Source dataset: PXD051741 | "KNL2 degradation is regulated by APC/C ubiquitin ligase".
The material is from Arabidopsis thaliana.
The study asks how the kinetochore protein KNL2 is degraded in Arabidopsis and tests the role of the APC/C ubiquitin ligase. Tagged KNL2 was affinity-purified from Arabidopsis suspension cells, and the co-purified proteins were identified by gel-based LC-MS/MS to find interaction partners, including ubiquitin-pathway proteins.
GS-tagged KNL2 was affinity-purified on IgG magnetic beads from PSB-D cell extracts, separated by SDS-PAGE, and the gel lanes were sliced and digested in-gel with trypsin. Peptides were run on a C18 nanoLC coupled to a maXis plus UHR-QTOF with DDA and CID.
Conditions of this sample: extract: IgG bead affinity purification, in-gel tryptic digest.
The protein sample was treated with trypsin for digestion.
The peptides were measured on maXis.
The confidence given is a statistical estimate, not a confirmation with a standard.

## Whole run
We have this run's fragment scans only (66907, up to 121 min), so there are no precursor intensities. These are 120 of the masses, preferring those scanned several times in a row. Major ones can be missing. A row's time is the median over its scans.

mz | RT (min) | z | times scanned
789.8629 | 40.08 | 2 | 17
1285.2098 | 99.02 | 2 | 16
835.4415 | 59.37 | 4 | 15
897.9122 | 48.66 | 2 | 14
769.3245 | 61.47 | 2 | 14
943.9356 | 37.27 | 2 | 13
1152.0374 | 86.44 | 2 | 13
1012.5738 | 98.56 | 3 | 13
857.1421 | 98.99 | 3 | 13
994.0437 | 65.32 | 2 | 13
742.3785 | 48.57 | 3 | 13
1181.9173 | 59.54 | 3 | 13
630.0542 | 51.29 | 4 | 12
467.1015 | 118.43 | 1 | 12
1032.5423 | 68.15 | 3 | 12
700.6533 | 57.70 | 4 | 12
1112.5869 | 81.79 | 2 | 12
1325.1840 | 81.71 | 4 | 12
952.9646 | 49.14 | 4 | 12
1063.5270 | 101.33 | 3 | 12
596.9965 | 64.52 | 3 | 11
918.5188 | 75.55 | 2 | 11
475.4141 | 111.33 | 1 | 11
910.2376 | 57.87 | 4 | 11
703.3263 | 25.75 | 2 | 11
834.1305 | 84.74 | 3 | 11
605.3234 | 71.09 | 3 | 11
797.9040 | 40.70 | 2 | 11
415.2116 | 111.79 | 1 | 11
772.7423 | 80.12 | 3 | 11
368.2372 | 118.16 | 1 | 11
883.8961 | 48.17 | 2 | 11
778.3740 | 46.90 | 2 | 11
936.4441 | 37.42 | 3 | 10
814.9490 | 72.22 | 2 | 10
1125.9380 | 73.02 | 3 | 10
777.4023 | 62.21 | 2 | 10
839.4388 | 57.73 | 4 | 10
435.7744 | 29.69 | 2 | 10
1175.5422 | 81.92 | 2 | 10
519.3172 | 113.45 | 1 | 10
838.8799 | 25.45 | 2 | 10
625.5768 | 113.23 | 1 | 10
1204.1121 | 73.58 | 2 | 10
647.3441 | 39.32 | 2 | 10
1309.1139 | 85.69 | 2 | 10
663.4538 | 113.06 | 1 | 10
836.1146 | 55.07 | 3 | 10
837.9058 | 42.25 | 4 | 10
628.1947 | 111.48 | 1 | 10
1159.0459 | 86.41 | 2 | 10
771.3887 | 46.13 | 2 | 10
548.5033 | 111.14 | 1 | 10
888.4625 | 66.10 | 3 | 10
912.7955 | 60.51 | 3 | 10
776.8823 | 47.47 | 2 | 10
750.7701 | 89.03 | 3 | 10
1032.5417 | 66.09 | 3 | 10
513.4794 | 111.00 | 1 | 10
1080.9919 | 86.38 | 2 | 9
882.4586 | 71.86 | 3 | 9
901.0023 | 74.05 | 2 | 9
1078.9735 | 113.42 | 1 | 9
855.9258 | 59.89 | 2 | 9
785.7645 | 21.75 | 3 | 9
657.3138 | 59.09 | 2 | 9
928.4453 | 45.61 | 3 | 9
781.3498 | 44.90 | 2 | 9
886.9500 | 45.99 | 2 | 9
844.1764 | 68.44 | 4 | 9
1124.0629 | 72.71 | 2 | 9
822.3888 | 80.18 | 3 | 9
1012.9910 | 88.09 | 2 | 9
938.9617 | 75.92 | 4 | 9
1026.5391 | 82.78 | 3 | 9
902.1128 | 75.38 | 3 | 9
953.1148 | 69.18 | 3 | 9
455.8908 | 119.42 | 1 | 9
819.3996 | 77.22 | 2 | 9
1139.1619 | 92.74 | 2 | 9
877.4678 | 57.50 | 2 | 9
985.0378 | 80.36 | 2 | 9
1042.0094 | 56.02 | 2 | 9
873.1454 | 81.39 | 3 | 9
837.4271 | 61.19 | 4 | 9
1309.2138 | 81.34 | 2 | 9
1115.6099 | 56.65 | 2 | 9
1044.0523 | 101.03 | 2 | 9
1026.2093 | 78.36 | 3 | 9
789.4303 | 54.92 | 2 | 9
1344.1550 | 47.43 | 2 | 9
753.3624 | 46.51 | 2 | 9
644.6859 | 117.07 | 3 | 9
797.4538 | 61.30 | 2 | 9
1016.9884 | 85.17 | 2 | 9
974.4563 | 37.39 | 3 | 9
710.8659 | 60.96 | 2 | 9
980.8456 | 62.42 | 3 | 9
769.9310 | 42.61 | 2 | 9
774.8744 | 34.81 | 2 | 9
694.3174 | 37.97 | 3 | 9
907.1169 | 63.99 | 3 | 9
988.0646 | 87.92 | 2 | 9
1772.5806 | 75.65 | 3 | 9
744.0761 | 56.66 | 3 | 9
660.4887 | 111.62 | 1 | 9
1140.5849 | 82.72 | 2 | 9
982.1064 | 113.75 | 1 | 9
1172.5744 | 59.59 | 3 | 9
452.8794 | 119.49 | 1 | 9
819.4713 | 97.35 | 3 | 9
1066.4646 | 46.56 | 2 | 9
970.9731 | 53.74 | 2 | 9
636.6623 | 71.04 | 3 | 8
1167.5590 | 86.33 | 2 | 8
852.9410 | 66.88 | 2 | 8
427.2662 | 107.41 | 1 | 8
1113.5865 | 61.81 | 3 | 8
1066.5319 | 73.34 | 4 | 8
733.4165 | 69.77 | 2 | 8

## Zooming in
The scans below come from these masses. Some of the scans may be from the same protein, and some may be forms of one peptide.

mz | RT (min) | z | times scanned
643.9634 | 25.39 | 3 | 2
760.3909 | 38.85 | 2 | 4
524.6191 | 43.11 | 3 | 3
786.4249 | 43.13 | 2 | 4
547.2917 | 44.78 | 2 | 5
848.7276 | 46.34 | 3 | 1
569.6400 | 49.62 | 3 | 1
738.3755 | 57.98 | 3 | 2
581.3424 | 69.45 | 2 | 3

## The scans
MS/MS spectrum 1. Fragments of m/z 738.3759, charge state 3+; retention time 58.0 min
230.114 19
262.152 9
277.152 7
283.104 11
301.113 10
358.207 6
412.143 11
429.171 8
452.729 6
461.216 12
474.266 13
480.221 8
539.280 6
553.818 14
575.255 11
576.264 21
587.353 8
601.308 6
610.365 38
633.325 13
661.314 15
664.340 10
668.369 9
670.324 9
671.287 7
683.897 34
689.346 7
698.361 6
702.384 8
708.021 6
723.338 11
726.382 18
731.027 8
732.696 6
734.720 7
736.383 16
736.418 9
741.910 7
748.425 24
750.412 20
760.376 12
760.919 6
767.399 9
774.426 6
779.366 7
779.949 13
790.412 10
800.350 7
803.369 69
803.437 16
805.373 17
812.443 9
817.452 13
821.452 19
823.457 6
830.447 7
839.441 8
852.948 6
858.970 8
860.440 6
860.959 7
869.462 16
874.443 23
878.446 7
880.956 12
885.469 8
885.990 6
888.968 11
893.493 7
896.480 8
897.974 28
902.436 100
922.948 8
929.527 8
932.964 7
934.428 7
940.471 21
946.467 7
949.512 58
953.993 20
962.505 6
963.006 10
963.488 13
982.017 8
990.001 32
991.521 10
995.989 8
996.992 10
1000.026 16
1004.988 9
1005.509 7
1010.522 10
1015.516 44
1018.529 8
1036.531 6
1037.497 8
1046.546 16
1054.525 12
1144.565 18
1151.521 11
Call: HFGVGYVYNNLGAAYLELGR
Match probability: 0.90
Source protein: Glutamyl-tRNA reductase (AT9943_LOCUS8175, A0A7G2EGJ3)
Annotated peaks:
  949.512 y9
  576.264 b10++
  750.412 y6
  821.452 y7
  805.373 b15-NH3++
  803.437 y7-H2O
  661.314 b6
  474.266 y4
  760.376 b7
  1151.521 b10
  723.338 b14-H2O++
  587.353 y5
  1037.497 b9
  878.446 y16-NH3++
  732.696 precursor-NH3+++

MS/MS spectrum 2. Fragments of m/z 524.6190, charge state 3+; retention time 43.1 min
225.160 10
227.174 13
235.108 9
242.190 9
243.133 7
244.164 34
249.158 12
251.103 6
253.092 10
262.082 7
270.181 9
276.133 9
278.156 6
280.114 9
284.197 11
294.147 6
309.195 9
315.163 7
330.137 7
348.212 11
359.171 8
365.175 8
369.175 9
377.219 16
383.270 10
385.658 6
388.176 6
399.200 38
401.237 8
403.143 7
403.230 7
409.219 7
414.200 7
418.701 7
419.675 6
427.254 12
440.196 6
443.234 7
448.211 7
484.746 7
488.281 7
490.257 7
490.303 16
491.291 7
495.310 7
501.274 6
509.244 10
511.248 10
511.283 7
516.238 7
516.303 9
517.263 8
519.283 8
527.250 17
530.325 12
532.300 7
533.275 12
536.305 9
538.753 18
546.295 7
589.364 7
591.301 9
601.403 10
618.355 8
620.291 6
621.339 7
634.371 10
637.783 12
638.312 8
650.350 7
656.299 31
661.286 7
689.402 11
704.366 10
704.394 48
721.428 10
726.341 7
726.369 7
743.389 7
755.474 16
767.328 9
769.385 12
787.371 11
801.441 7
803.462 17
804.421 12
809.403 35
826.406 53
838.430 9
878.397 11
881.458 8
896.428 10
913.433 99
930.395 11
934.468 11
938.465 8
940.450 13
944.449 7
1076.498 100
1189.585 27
Call: LLGVIYSGLEQHDK
Match probability: 0.99
Source protein: Glutamyl-tRNA reductase (AT9943_LOCUS8175, A0A7G2EGJ3)
Annotated peaks:
  1076.498 y9
  913.433 y8
  826.406 y7
  399.200 y3
  656.299 y5
  1189.585 y10
  538.753 y9++
  527.250 y4
  803.462 b8
  227.174 b2
  769.385 y6
  284.197 b3
  509.244 y4-H2O
  383.270 b4
  704.366 b13-H2O++
  270.181 internal LGV
  448.211 y8-H2O++

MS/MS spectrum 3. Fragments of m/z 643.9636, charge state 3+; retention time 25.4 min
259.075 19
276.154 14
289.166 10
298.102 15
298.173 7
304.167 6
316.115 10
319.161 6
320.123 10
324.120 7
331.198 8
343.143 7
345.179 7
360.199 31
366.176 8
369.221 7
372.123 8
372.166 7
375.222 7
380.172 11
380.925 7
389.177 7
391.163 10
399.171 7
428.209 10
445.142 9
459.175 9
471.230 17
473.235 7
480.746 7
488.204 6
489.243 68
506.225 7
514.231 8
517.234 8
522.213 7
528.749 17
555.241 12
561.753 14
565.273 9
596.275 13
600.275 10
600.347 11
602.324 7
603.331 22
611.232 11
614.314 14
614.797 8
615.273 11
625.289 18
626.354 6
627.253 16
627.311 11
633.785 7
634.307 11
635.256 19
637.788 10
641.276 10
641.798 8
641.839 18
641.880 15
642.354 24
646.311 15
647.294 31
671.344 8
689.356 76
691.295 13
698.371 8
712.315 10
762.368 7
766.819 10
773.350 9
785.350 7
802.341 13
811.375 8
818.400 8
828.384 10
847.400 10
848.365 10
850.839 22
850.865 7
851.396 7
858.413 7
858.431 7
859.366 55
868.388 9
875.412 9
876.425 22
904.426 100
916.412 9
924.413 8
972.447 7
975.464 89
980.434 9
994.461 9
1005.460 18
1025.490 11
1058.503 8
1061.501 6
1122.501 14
Call: VINAWDNHGDSAKDEMK
Match probability: 0.90
Source protein: Glutamyl-tRNA reductase (AT9943_LOCUS8175, A0A7G2EGJ3)
Annotated peaks:
  859.366 y15++
  850.839 y15-NH3++
  561.753 b10++
  1122.501 b10
  802.341 y14++
  766.819 y13++
  980.434 y9
  522.213 y4

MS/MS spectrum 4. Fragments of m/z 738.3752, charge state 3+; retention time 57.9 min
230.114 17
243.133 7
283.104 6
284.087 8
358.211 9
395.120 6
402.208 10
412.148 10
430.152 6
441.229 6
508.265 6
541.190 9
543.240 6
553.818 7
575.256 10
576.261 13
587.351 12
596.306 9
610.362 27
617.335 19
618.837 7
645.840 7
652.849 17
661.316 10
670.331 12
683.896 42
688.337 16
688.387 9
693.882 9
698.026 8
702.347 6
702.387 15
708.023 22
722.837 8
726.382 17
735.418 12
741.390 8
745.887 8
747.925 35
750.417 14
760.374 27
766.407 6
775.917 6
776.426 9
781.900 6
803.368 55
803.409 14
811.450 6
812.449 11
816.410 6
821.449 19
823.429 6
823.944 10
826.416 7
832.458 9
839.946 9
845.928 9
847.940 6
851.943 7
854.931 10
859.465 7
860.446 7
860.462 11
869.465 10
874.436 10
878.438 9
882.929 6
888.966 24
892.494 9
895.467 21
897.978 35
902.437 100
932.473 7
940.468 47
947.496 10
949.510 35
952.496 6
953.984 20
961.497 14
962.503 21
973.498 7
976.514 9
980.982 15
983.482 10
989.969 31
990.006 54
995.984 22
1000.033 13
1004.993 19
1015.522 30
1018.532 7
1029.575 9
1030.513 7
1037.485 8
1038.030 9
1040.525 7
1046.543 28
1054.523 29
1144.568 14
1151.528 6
The same precursor as scan 1 and at about the same time. Recurring here: scan 1's b7, b9, b10, b10++, y5, y6, y7 and y9.
Call: HFGVGYVYNNLGAAYLELGR
Match probability: 0.90
Source protein: Glutamyl-tRNA reductase (AT9943_LOCUS8175, A0A7G2EGJ3)
Annotated peaks:
  949.510 y9
  760.374 b7
  821.449 y7
  688.337 b13-NH3++
  750.417 y6
  576.261 b10++
  587.351 y5
  661.316 b6
  892.494 y8
  878.438 y16-NH3++
  1037.485 b9
  932.473 y9-NH3
  645.840 y12++
  1151.528 b10
  441.229 b4

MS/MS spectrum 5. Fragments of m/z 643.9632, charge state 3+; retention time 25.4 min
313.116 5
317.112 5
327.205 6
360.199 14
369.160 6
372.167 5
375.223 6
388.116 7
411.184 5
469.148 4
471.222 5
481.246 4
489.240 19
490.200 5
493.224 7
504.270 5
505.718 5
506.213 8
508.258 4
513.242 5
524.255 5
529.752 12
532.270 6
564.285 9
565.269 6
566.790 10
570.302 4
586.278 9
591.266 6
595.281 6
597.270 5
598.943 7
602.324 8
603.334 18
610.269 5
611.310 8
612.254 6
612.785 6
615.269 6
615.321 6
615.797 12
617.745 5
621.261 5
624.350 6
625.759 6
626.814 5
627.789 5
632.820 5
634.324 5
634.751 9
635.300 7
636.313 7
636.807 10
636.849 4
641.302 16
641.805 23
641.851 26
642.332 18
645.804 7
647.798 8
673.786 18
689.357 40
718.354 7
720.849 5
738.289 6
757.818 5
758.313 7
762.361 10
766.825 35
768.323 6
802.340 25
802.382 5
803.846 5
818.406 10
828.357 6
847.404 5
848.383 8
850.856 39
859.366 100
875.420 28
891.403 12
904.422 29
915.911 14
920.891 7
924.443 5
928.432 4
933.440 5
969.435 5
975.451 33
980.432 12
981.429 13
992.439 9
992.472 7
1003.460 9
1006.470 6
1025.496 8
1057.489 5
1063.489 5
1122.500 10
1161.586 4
The same precursor as scan 3 and at about the same time. Recurring here: that scan's b10, y9, y13++, y14++ and y15++.
Call: VINAWDNHGDSAKDEMK
Match probability: 0.99
Source protein: Glutamyl-tRNA reductase (AT9943_LOCUS8175, A0A7G2EGJ3)
Annotated peaks:
  859.366 y15++
  850.856 y15-NH3++
  766.825 y13++
  802.340 y14++
  673.786 y12++
  915.911 y16++
  981.429 y9 isotope
  980.432 y9
  762.361 b14++
  1122.500 b10
  758.313 y13-NH3++
  327.205 b3
  757.818 y13-H2O++
  372.167 internal NAW

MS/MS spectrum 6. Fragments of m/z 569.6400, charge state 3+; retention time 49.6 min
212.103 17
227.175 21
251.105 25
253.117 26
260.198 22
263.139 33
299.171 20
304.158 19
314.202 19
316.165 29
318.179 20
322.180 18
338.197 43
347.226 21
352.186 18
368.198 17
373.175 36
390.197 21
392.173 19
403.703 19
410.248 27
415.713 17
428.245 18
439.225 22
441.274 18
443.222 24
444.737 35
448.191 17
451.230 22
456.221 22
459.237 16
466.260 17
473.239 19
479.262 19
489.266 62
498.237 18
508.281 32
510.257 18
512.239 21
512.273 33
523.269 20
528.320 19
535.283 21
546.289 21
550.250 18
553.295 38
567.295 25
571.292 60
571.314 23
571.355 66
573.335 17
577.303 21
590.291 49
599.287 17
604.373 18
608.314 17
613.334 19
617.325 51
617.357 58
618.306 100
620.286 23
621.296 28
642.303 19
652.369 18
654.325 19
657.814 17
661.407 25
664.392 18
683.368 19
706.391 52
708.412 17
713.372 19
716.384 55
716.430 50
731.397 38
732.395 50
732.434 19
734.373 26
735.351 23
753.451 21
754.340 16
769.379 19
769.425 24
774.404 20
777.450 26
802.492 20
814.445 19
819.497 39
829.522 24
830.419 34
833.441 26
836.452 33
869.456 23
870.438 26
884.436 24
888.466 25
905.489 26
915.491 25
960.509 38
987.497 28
Call: QILHDIANALEVNEK
Match probability: 0.99
Source protein: Delta-1-pyrroline-5-carboxylate synthase B (P5CSB, P54888)
Annotated peaks:
  618.306 y5
  489.266 y4
  716.384 b13++
  590.291 b5-NH3
  731.397 y6
  373.175 y3-NH3
  444.737 b8-NH3++
  987.497 y9
  905.489 b8
  888.466 b8-NH3
  390.197 y3
  299.171 internal IAN
  774.404 b7-NH3
  713.372 y6-H2O
  479.262 internal ILHD
  304.158 b5++
  352.186 b6-NH3++
  608.314 y11++

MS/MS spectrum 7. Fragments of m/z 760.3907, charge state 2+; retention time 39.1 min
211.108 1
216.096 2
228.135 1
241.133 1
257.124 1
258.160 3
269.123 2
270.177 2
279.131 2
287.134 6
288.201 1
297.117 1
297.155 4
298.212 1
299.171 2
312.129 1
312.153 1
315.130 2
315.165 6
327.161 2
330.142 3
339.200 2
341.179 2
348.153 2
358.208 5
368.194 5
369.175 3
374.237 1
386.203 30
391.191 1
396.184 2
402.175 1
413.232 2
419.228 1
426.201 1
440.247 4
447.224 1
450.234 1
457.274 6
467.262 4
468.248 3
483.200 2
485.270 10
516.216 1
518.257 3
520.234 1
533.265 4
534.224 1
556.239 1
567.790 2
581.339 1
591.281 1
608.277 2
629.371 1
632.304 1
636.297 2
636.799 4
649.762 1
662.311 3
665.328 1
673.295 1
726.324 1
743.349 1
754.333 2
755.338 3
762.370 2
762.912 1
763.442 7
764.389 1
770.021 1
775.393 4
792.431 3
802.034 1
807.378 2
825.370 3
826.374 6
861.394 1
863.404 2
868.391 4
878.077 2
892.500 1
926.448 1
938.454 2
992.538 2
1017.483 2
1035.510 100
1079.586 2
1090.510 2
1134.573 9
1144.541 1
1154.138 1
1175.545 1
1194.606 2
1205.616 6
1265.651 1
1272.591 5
Call: VSQAVPYLESAAER
Match probability: 0.99
Source protein: Glutamyl-tRNA reductase (AT9943_LOCUS8175, A0A7G2EGJ3)
Annotated peaks:
  1035.510 y9
  386.203 b4
  485.270 b5
  1134.573 y10
  287.134 y2-NH3
  1205.616 y11
  315.165 b3
  457.274 a5
  368.194 b4-H2O
  358.208 a4
  775.393 y7
  533.265 y5
  467.262 b5-H2O
  297.155 b3-H2O
  468.248 b5-NH3
  518.257 y9++
  369.175 b4-NH3
  662.311 y6
  299.171 internal QAV
  216.096 internal SQ
  938.454 y8
  567.790 y10++

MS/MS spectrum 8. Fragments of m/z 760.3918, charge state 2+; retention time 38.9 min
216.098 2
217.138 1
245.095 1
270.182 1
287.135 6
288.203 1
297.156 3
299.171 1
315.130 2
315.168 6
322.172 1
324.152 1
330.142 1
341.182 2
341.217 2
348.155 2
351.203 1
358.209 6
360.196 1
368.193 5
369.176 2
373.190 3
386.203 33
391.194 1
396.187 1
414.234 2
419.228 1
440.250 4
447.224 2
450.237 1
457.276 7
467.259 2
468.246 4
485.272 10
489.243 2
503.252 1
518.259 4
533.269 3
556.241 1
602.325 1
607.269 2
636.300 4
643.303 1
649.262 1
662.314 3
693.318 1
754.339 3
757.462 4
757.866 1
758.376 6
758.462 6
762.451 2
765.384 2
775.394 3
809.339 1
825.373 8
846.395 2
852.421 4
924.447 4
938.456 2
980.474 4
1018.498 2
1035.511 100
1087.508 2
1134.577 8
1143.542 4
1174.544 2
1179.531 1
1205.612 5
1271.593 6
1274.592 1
Same precursor as scan 7 and at about the same time. Shared peaks include that scan's y5, y6, y7, y8, y9, y9++, y10 and y11.
Call: VSQAVPYLESAAER
Match probability: 0.99
Source protein: Glutamyl-tRNA reductase (AT9943_LOCUS8175, A0A7G2EGJ3)
Annotated peaks:
  1035.511 y9
  386.203 b4
  485.272 b5
  1134.577 y10
  457.276 a5
  315.168 b3
  758.376 y7-NH3
  287.135 y2-NH3
  358.209 a4
  1205.612 y11
  368.193 b4-H2O
  518.259 y9++
  468.246 b5-NH3
  533.269 y5
  297.156 b3-H2O
  775.394 y7
  662.314 y6
  938.456 y8
  467.259 b5-H2O
  369.176 b4-NH3
  216.098 internal SQ
  299.171 internal QAV
  503.252 internal PYLE

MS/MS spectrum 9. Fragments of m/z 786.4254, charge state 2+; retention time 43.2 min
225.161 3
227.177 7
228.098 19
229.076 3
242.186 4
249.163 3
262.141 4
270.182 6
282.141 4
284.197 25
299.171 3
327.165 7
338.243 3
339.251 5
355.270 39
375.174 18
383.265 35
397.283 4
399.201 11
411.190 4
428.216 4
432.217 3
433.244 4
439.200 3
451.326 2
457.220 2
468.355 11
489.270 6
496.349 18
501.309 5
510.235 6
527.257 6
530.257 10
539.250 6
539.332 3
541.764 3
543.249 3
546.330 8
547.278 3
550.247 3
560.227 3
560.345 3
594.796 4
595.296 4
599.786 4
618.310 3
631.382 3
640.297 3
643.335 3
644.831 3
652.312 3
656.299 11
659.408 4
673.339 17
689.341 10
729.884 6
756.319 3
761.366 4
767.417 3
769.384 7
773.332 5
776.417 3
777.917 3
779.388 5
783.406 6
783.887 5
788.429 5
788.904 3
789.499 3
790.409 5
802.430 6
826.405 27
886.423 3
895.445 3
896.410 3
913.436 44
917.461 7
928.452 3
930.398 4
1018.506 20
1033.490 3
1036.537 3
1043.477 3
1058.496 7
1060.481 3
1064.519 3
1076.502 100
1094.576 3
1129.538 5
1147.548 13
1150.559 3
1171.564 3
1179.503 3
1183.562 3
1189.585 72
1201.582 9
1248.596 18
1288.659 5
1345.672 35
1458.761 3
The same neutral mass as scan 2, at another charge and at about the same time. The peaks in common include that scan's y3, y4, y5, y6, y7, y8, y9 and y10.
Call: LLGVIYSGLEQHDK
Match probability: 0.99
Source protein: Glutamyl-tRNA reductase (AT9943_LOCUS8175, A0A7G2EGJ3)
Annotated peaks:
  1076.502 y9
  1189.585 y10
  913.436 y8
  355.270 a4
  1345.672 y12
  383.265 b4
  826.405 y7
  284.197 b3
  496.349 b5
  673.339 y12++
  656.299 y5
  399.201 y3
  468.355 a5
  227.177 b2
  1058.496 y9-H2O
  769.384 y6
  270.182 internal LGV
  510.235 y4-NH3
  729.884 y13++
  527.257 y4
  1288.659 y11
  433.244 internal GVIY
  659.408 b6
  428.216 internal GLEQ
  595.296 y10++
  262.141 y2
  1171.564 y10-H2O
  1458.761 y13
  644.831 y11++
  777.917 precursor-NH3++
  896.410 y8-NH3
  457.220 y8++

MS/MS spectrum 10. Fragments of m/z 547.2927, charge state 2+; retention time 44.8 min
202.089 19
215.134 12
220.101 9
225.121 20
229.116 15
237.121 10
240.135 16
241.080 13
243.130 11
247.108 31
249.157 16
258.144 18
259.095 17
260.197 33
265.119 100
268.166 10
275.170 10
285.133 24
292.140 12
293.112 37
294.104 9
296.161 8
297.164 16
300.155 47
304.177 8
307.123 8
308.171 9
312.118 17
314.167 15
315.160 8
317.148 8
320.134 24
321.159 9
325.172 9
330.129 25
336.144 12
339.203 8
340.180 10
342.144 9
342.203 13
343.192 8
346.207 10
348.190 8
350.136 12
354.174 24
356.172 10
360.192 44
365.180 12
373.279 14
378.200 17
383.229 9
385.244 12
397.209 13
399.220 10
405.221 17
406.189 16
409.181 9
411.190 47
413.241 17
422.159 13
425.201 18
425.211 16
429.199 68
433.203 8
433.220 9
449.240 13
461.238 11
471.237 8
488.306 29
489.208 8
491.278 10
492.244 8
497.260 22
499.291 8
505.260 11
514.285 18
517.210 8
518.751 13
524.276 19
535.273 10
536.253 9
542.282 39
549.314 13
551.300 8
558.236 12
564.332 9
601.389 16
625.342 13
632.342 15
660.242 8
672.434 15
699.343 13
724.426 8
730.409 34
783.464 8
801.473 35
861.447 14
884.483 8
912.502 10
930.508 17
Call: YEEAIDILK
Match probability: 0.99
Source protein: Glutamyl-tRNA reductase (AT9943_LOCUS8175, A0A7G2EGJ3)
Annotated peaks:
  265.119 a2
  293.112 b2
  801.473 y7
  260.197 y2
  488.306 y4
  930.508 y8
  601.389 y5
  672.434 y6
  373.279 y3
  422.159 b3
  912.502 y8-H2O
  783.464 y7-H2O

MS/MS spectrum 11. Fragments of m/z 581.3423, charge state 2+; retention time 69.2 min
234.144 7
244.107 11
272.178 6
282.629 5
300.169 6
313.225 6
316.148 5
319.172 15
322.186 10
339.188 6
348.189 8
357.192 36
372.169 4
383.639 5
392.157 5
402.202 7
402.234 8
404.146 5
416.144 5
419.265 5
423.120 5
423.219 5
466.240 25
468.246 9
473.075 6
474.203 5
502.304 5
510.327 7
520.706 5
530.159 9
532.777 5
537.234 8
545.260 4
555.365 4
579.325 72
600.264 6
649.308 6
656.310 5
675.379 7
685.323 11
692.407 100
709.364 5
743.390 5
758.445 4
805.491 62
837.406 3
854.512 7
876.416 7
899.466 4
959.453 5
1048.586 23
Call: IGWLLLFSGR
Match probability: 0.99
Source protein: Glutamyl-tRNA reductase (AT9943_LOCUS8175, A0A7G2EGJ3)
Annotated peaks:
  692.407 y6
  579.325 y5
  805.491 y7
  357.192 b3
  466.240 y4
  1048.586 y9
  319.172 y3
  244.107 internal GW
  348.189 internal LFS
  675.379 y6-NH3
  300.169 internal WL

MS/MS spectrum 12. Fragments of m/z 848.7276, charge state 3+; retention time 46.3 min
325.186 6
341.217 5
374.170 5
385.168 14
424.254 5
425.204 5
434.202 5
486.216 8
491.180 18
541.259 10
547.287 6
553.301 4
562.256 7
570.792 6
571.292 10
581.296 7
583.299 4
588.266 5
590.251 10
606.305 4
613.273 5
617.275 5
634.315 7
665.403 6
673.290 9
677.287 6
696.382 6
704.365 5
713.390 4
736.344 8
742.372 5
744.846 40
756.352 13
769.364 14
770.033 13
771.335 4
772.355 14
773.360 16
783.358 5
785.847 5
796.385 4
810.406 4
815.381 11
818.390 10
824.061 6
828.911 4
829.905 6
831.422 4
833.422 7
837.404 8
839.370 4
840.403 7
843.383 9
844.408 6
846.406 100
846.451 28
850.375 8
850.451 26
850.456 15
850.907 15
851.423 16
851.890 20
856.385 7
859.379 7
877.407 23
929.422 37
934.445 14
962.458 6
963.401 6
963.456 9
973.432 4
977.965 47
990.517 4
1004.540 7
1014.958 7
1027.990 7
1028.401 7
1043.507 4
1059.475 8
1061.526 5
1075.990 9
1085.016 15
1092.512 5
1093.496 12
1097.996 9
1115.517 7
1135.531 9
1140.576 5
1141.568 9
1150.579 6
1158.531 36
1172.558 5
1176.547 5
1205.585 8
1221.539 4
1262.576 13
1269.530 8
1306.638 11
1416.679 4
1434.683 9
Call: DIM(+15.99)DVSLGPNHVDSIDAC(+57.02)QNLSK
Match probability: 0.90
Source protein: Glutamyl-tRNA reductase (AT9943_LOCUS8175, A0A7G2EGJ3)
Annotated peaks:
  977.965 y18++
  1158.531 y21++
  491.180 b4
  1085.016 y20++
  772.355 b7-H2O
  934.445 y17++
  590.251 b5
  1075.990 y20-H2O++
  1135.531 y10
  562.256 a5
  840.403 y15-H2O++
  677.287 b6
  617.275 y11-NH3++
  796.385 b15-H2O++

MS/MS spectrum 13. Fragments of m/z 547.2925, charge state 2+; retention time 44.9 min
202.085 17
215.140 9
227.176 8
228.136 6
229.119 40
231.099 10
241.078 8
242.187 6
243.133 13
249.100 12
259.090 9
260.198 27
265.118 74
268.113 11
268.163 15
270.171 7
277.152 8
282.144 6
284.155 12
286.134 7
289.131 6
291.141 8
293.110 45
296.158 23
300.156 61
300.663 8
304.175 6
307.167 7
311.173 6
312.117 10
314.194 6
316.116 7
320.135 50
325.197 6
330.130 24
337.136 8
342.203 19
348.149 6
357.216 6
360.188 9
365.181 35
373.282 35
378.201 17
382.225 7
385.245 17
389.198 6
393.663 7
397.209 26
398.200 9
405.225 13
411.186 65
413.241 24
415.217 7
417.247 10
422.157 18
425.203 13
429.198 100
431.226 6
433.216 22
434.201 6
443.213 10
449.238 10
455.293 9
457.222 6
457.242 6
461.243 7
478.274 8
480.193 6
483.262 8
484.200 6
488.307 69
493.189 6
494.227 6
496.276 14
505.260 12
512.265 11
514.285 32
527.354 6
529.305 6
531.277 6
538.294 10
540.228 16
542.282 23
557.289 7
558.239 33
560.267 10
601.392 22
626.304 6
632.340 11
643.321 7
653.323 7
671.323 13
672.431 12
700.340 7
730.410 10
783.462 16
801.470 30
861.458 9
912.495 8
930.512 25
Same precursor as scan 10 and at about the same time. Shared peaks include scan 10's b3, y2, y3, y4, y5, y6, y7 and y8.
Call: YEEAIDILK
Match probability: 0.99
Source protein: Glutamyl-tRNA reductase (AT9943_LOCUS8175, A0A7G2EGJ3)
Annotated peaks:
  429.198 internal EAID
  265.118 a2
  488.307 y4
  300.156 internal AID
  293.110 b2
  373.282 y3
  801.470 y7
  260.198 y2
  930.512 y8
  330.130 internal EEA
  413.241 internal AIDI
  601.392 y5
  342.203 internal IDI
  422.157 b3
  783.462 y7-H2O
  672.431 y6
  443.213 internal EEAI
  312.117 internal EEA-H2O
  538.294 precursor-H2O++
  912.495 y8-H2O
  493.189 b4
  242.187 y2-H2O
  457.242 y8-NH3++

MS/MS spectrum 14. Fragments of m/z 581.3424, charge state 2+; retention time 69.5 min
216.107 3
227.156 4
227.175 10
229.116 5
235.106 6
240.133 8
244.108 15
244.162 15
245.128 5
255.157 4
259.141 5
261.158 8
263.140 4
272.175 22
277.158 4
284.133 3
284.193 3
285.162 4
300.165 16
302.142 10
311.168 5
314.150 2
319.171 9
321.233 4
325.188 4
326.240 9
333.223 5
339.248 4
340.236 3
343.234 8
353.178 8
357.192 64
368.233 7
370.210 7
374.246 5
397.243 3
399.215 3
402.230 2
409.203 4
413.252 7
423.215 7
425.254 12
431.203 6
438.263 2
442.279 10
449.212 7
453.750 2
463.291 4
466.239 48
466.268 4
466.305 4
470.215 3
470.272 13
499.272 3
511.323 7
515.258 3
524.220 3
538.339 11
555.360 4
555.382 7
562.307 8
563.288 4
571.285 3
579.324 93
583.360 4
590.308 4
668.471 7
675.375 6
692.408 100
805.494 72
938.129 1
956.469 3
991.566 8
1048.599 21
The same precursor as scan 11 and at about the same time. Recurring here: that scan's b3, y3, y4, y5, y6, y7 and y9.
Call: IGWLLLFSGR
Match probability: 0.99
Source protein: Glutamyl-tRNA reductase (AT9943_LOCUS8175, A0A7G2EGJ3)
Annotated peaks:
  692.408 y6
  579.324 y5
  805.494 y7
  357.192 b3
  466.239 y4
  1048.599 y9
  244.108 internal GW
  470.272 b4
  442.279 a4
  302.142 y3-NH3
  227.175 internal LL
  319.171 y3
  261.158 internal LF
  991.566 y8
  449.212 y4-NH3
  413.252 internal WLL
  235.106 internal FS
  675.375 y6-NH3
  374.246 internal LLF
  583.360 b5
  555.360 a5

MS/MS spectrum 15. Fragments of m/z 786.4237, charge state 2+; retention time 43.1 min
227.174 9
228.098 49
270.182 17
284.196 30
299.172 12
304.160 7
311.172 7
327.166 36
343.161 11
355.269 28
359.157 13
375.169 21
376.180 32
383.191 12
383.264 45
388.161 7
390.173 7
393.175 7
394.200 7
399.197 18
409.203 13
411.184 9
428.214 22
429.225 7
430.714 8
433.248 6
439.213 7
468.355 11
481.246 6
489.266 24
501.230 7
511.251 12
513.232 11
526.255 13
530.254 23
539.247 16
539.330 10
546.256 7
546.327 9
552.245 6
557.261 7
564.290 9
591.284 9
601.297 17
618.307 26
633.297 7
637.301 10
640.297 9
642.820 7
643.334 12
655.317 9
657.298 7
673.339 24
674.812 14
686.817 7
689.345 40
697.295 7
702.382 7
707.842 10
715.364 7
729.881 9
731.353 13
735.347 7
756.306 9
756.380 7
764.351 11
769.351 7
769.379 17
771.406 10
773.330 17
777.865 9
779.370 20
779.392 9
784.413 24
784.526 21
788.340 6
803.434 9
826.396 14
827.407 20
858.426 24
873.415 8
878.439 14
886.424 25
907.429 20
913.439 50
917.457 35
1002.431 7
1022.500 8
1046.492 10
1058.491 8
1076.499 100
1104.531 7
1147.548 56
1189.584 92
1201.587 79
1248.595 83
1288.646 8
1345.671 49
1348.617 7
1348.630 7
The same neutral mass as scan 2, at another charge and at about the same time. The peaks in common include scan 2's b3, b4, y3, y6, y7, y8, y9 and y10.
Call: LLGVIYSGLEQHDK
Match probability: 0.99
Source protein: Glutamyl-tRNA reductase (AT9943_LOCUS8175, A0A7G2EGJ3)
Annotated peaks:
  1076.499 y9
  1189.584 y10
  913.439 y8
  1345.671 y12
  383.264 b4
  284.196 b3
  355.269 a4
  673.339 y12++
  428.214 internal GLEQ
  399.197 y3
  769.379 y6
  270.182 internal LGV
  826.396 y7
  227.174 b2
  729.881 y13++
  1058.491 y9-H2O
  1288.646 y11

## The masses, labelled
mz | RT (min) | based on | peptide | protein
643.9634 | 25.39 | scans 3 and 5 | VINAWDNHGDSAKDEMK | Glutamyl-tRNA reductase (A0A7G2EGJ3)
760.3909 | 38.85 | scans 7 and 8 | VSQAVPYLESAAER | Glutamyl-tRNA reductase (A0A7G2EGJ3)
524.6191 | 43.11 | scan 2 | LLGVIYSGLEQHDK | Glutamyl-tRNA reductase (A0A7G2EGJ3)
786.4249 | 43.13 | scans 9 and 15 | LLGVIYSGLEQHDK | Glutamyl-tRNA reductase (A0A7G2EGJ3)
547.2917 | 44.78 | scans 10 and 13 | YEEAIDILK | Glutamyl-tRNA reductase (A0A7G2EGJ3)
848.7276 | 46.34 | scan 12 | DIM(+15.99)DVSLGPNHVDSIDAC(+57.02)QNLSK | Glutamyl-tRNA reductase (A0A7G2EGJ3)
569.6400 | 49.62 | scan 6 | QILHDIANALEVNEK | P5CSB
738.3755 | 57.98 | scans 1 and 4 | HFGVGYVYNNLGAAYLELGR | Glutamyl-tRNA reductase (A0A7G2EGJ3)
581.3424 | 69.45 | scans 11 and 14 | IGWLLLFSGR | Glutamyl-tRNA reductase (A0A7G2EGJ3)

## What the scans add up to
- Scans 1, 2, 3, 4, 5, 7, 8, 9, 10, 11, 12, 13, 14 and 15: 7 peptides of Glutamyl-tRNA reductase (AT9943_LOCUS8175, A0A7G2EGJ3). These scans cover residues 833-846, 884-892, 995-1018, 1027-1046, 1059-1081 and 1099-1115 of its 1151 residues.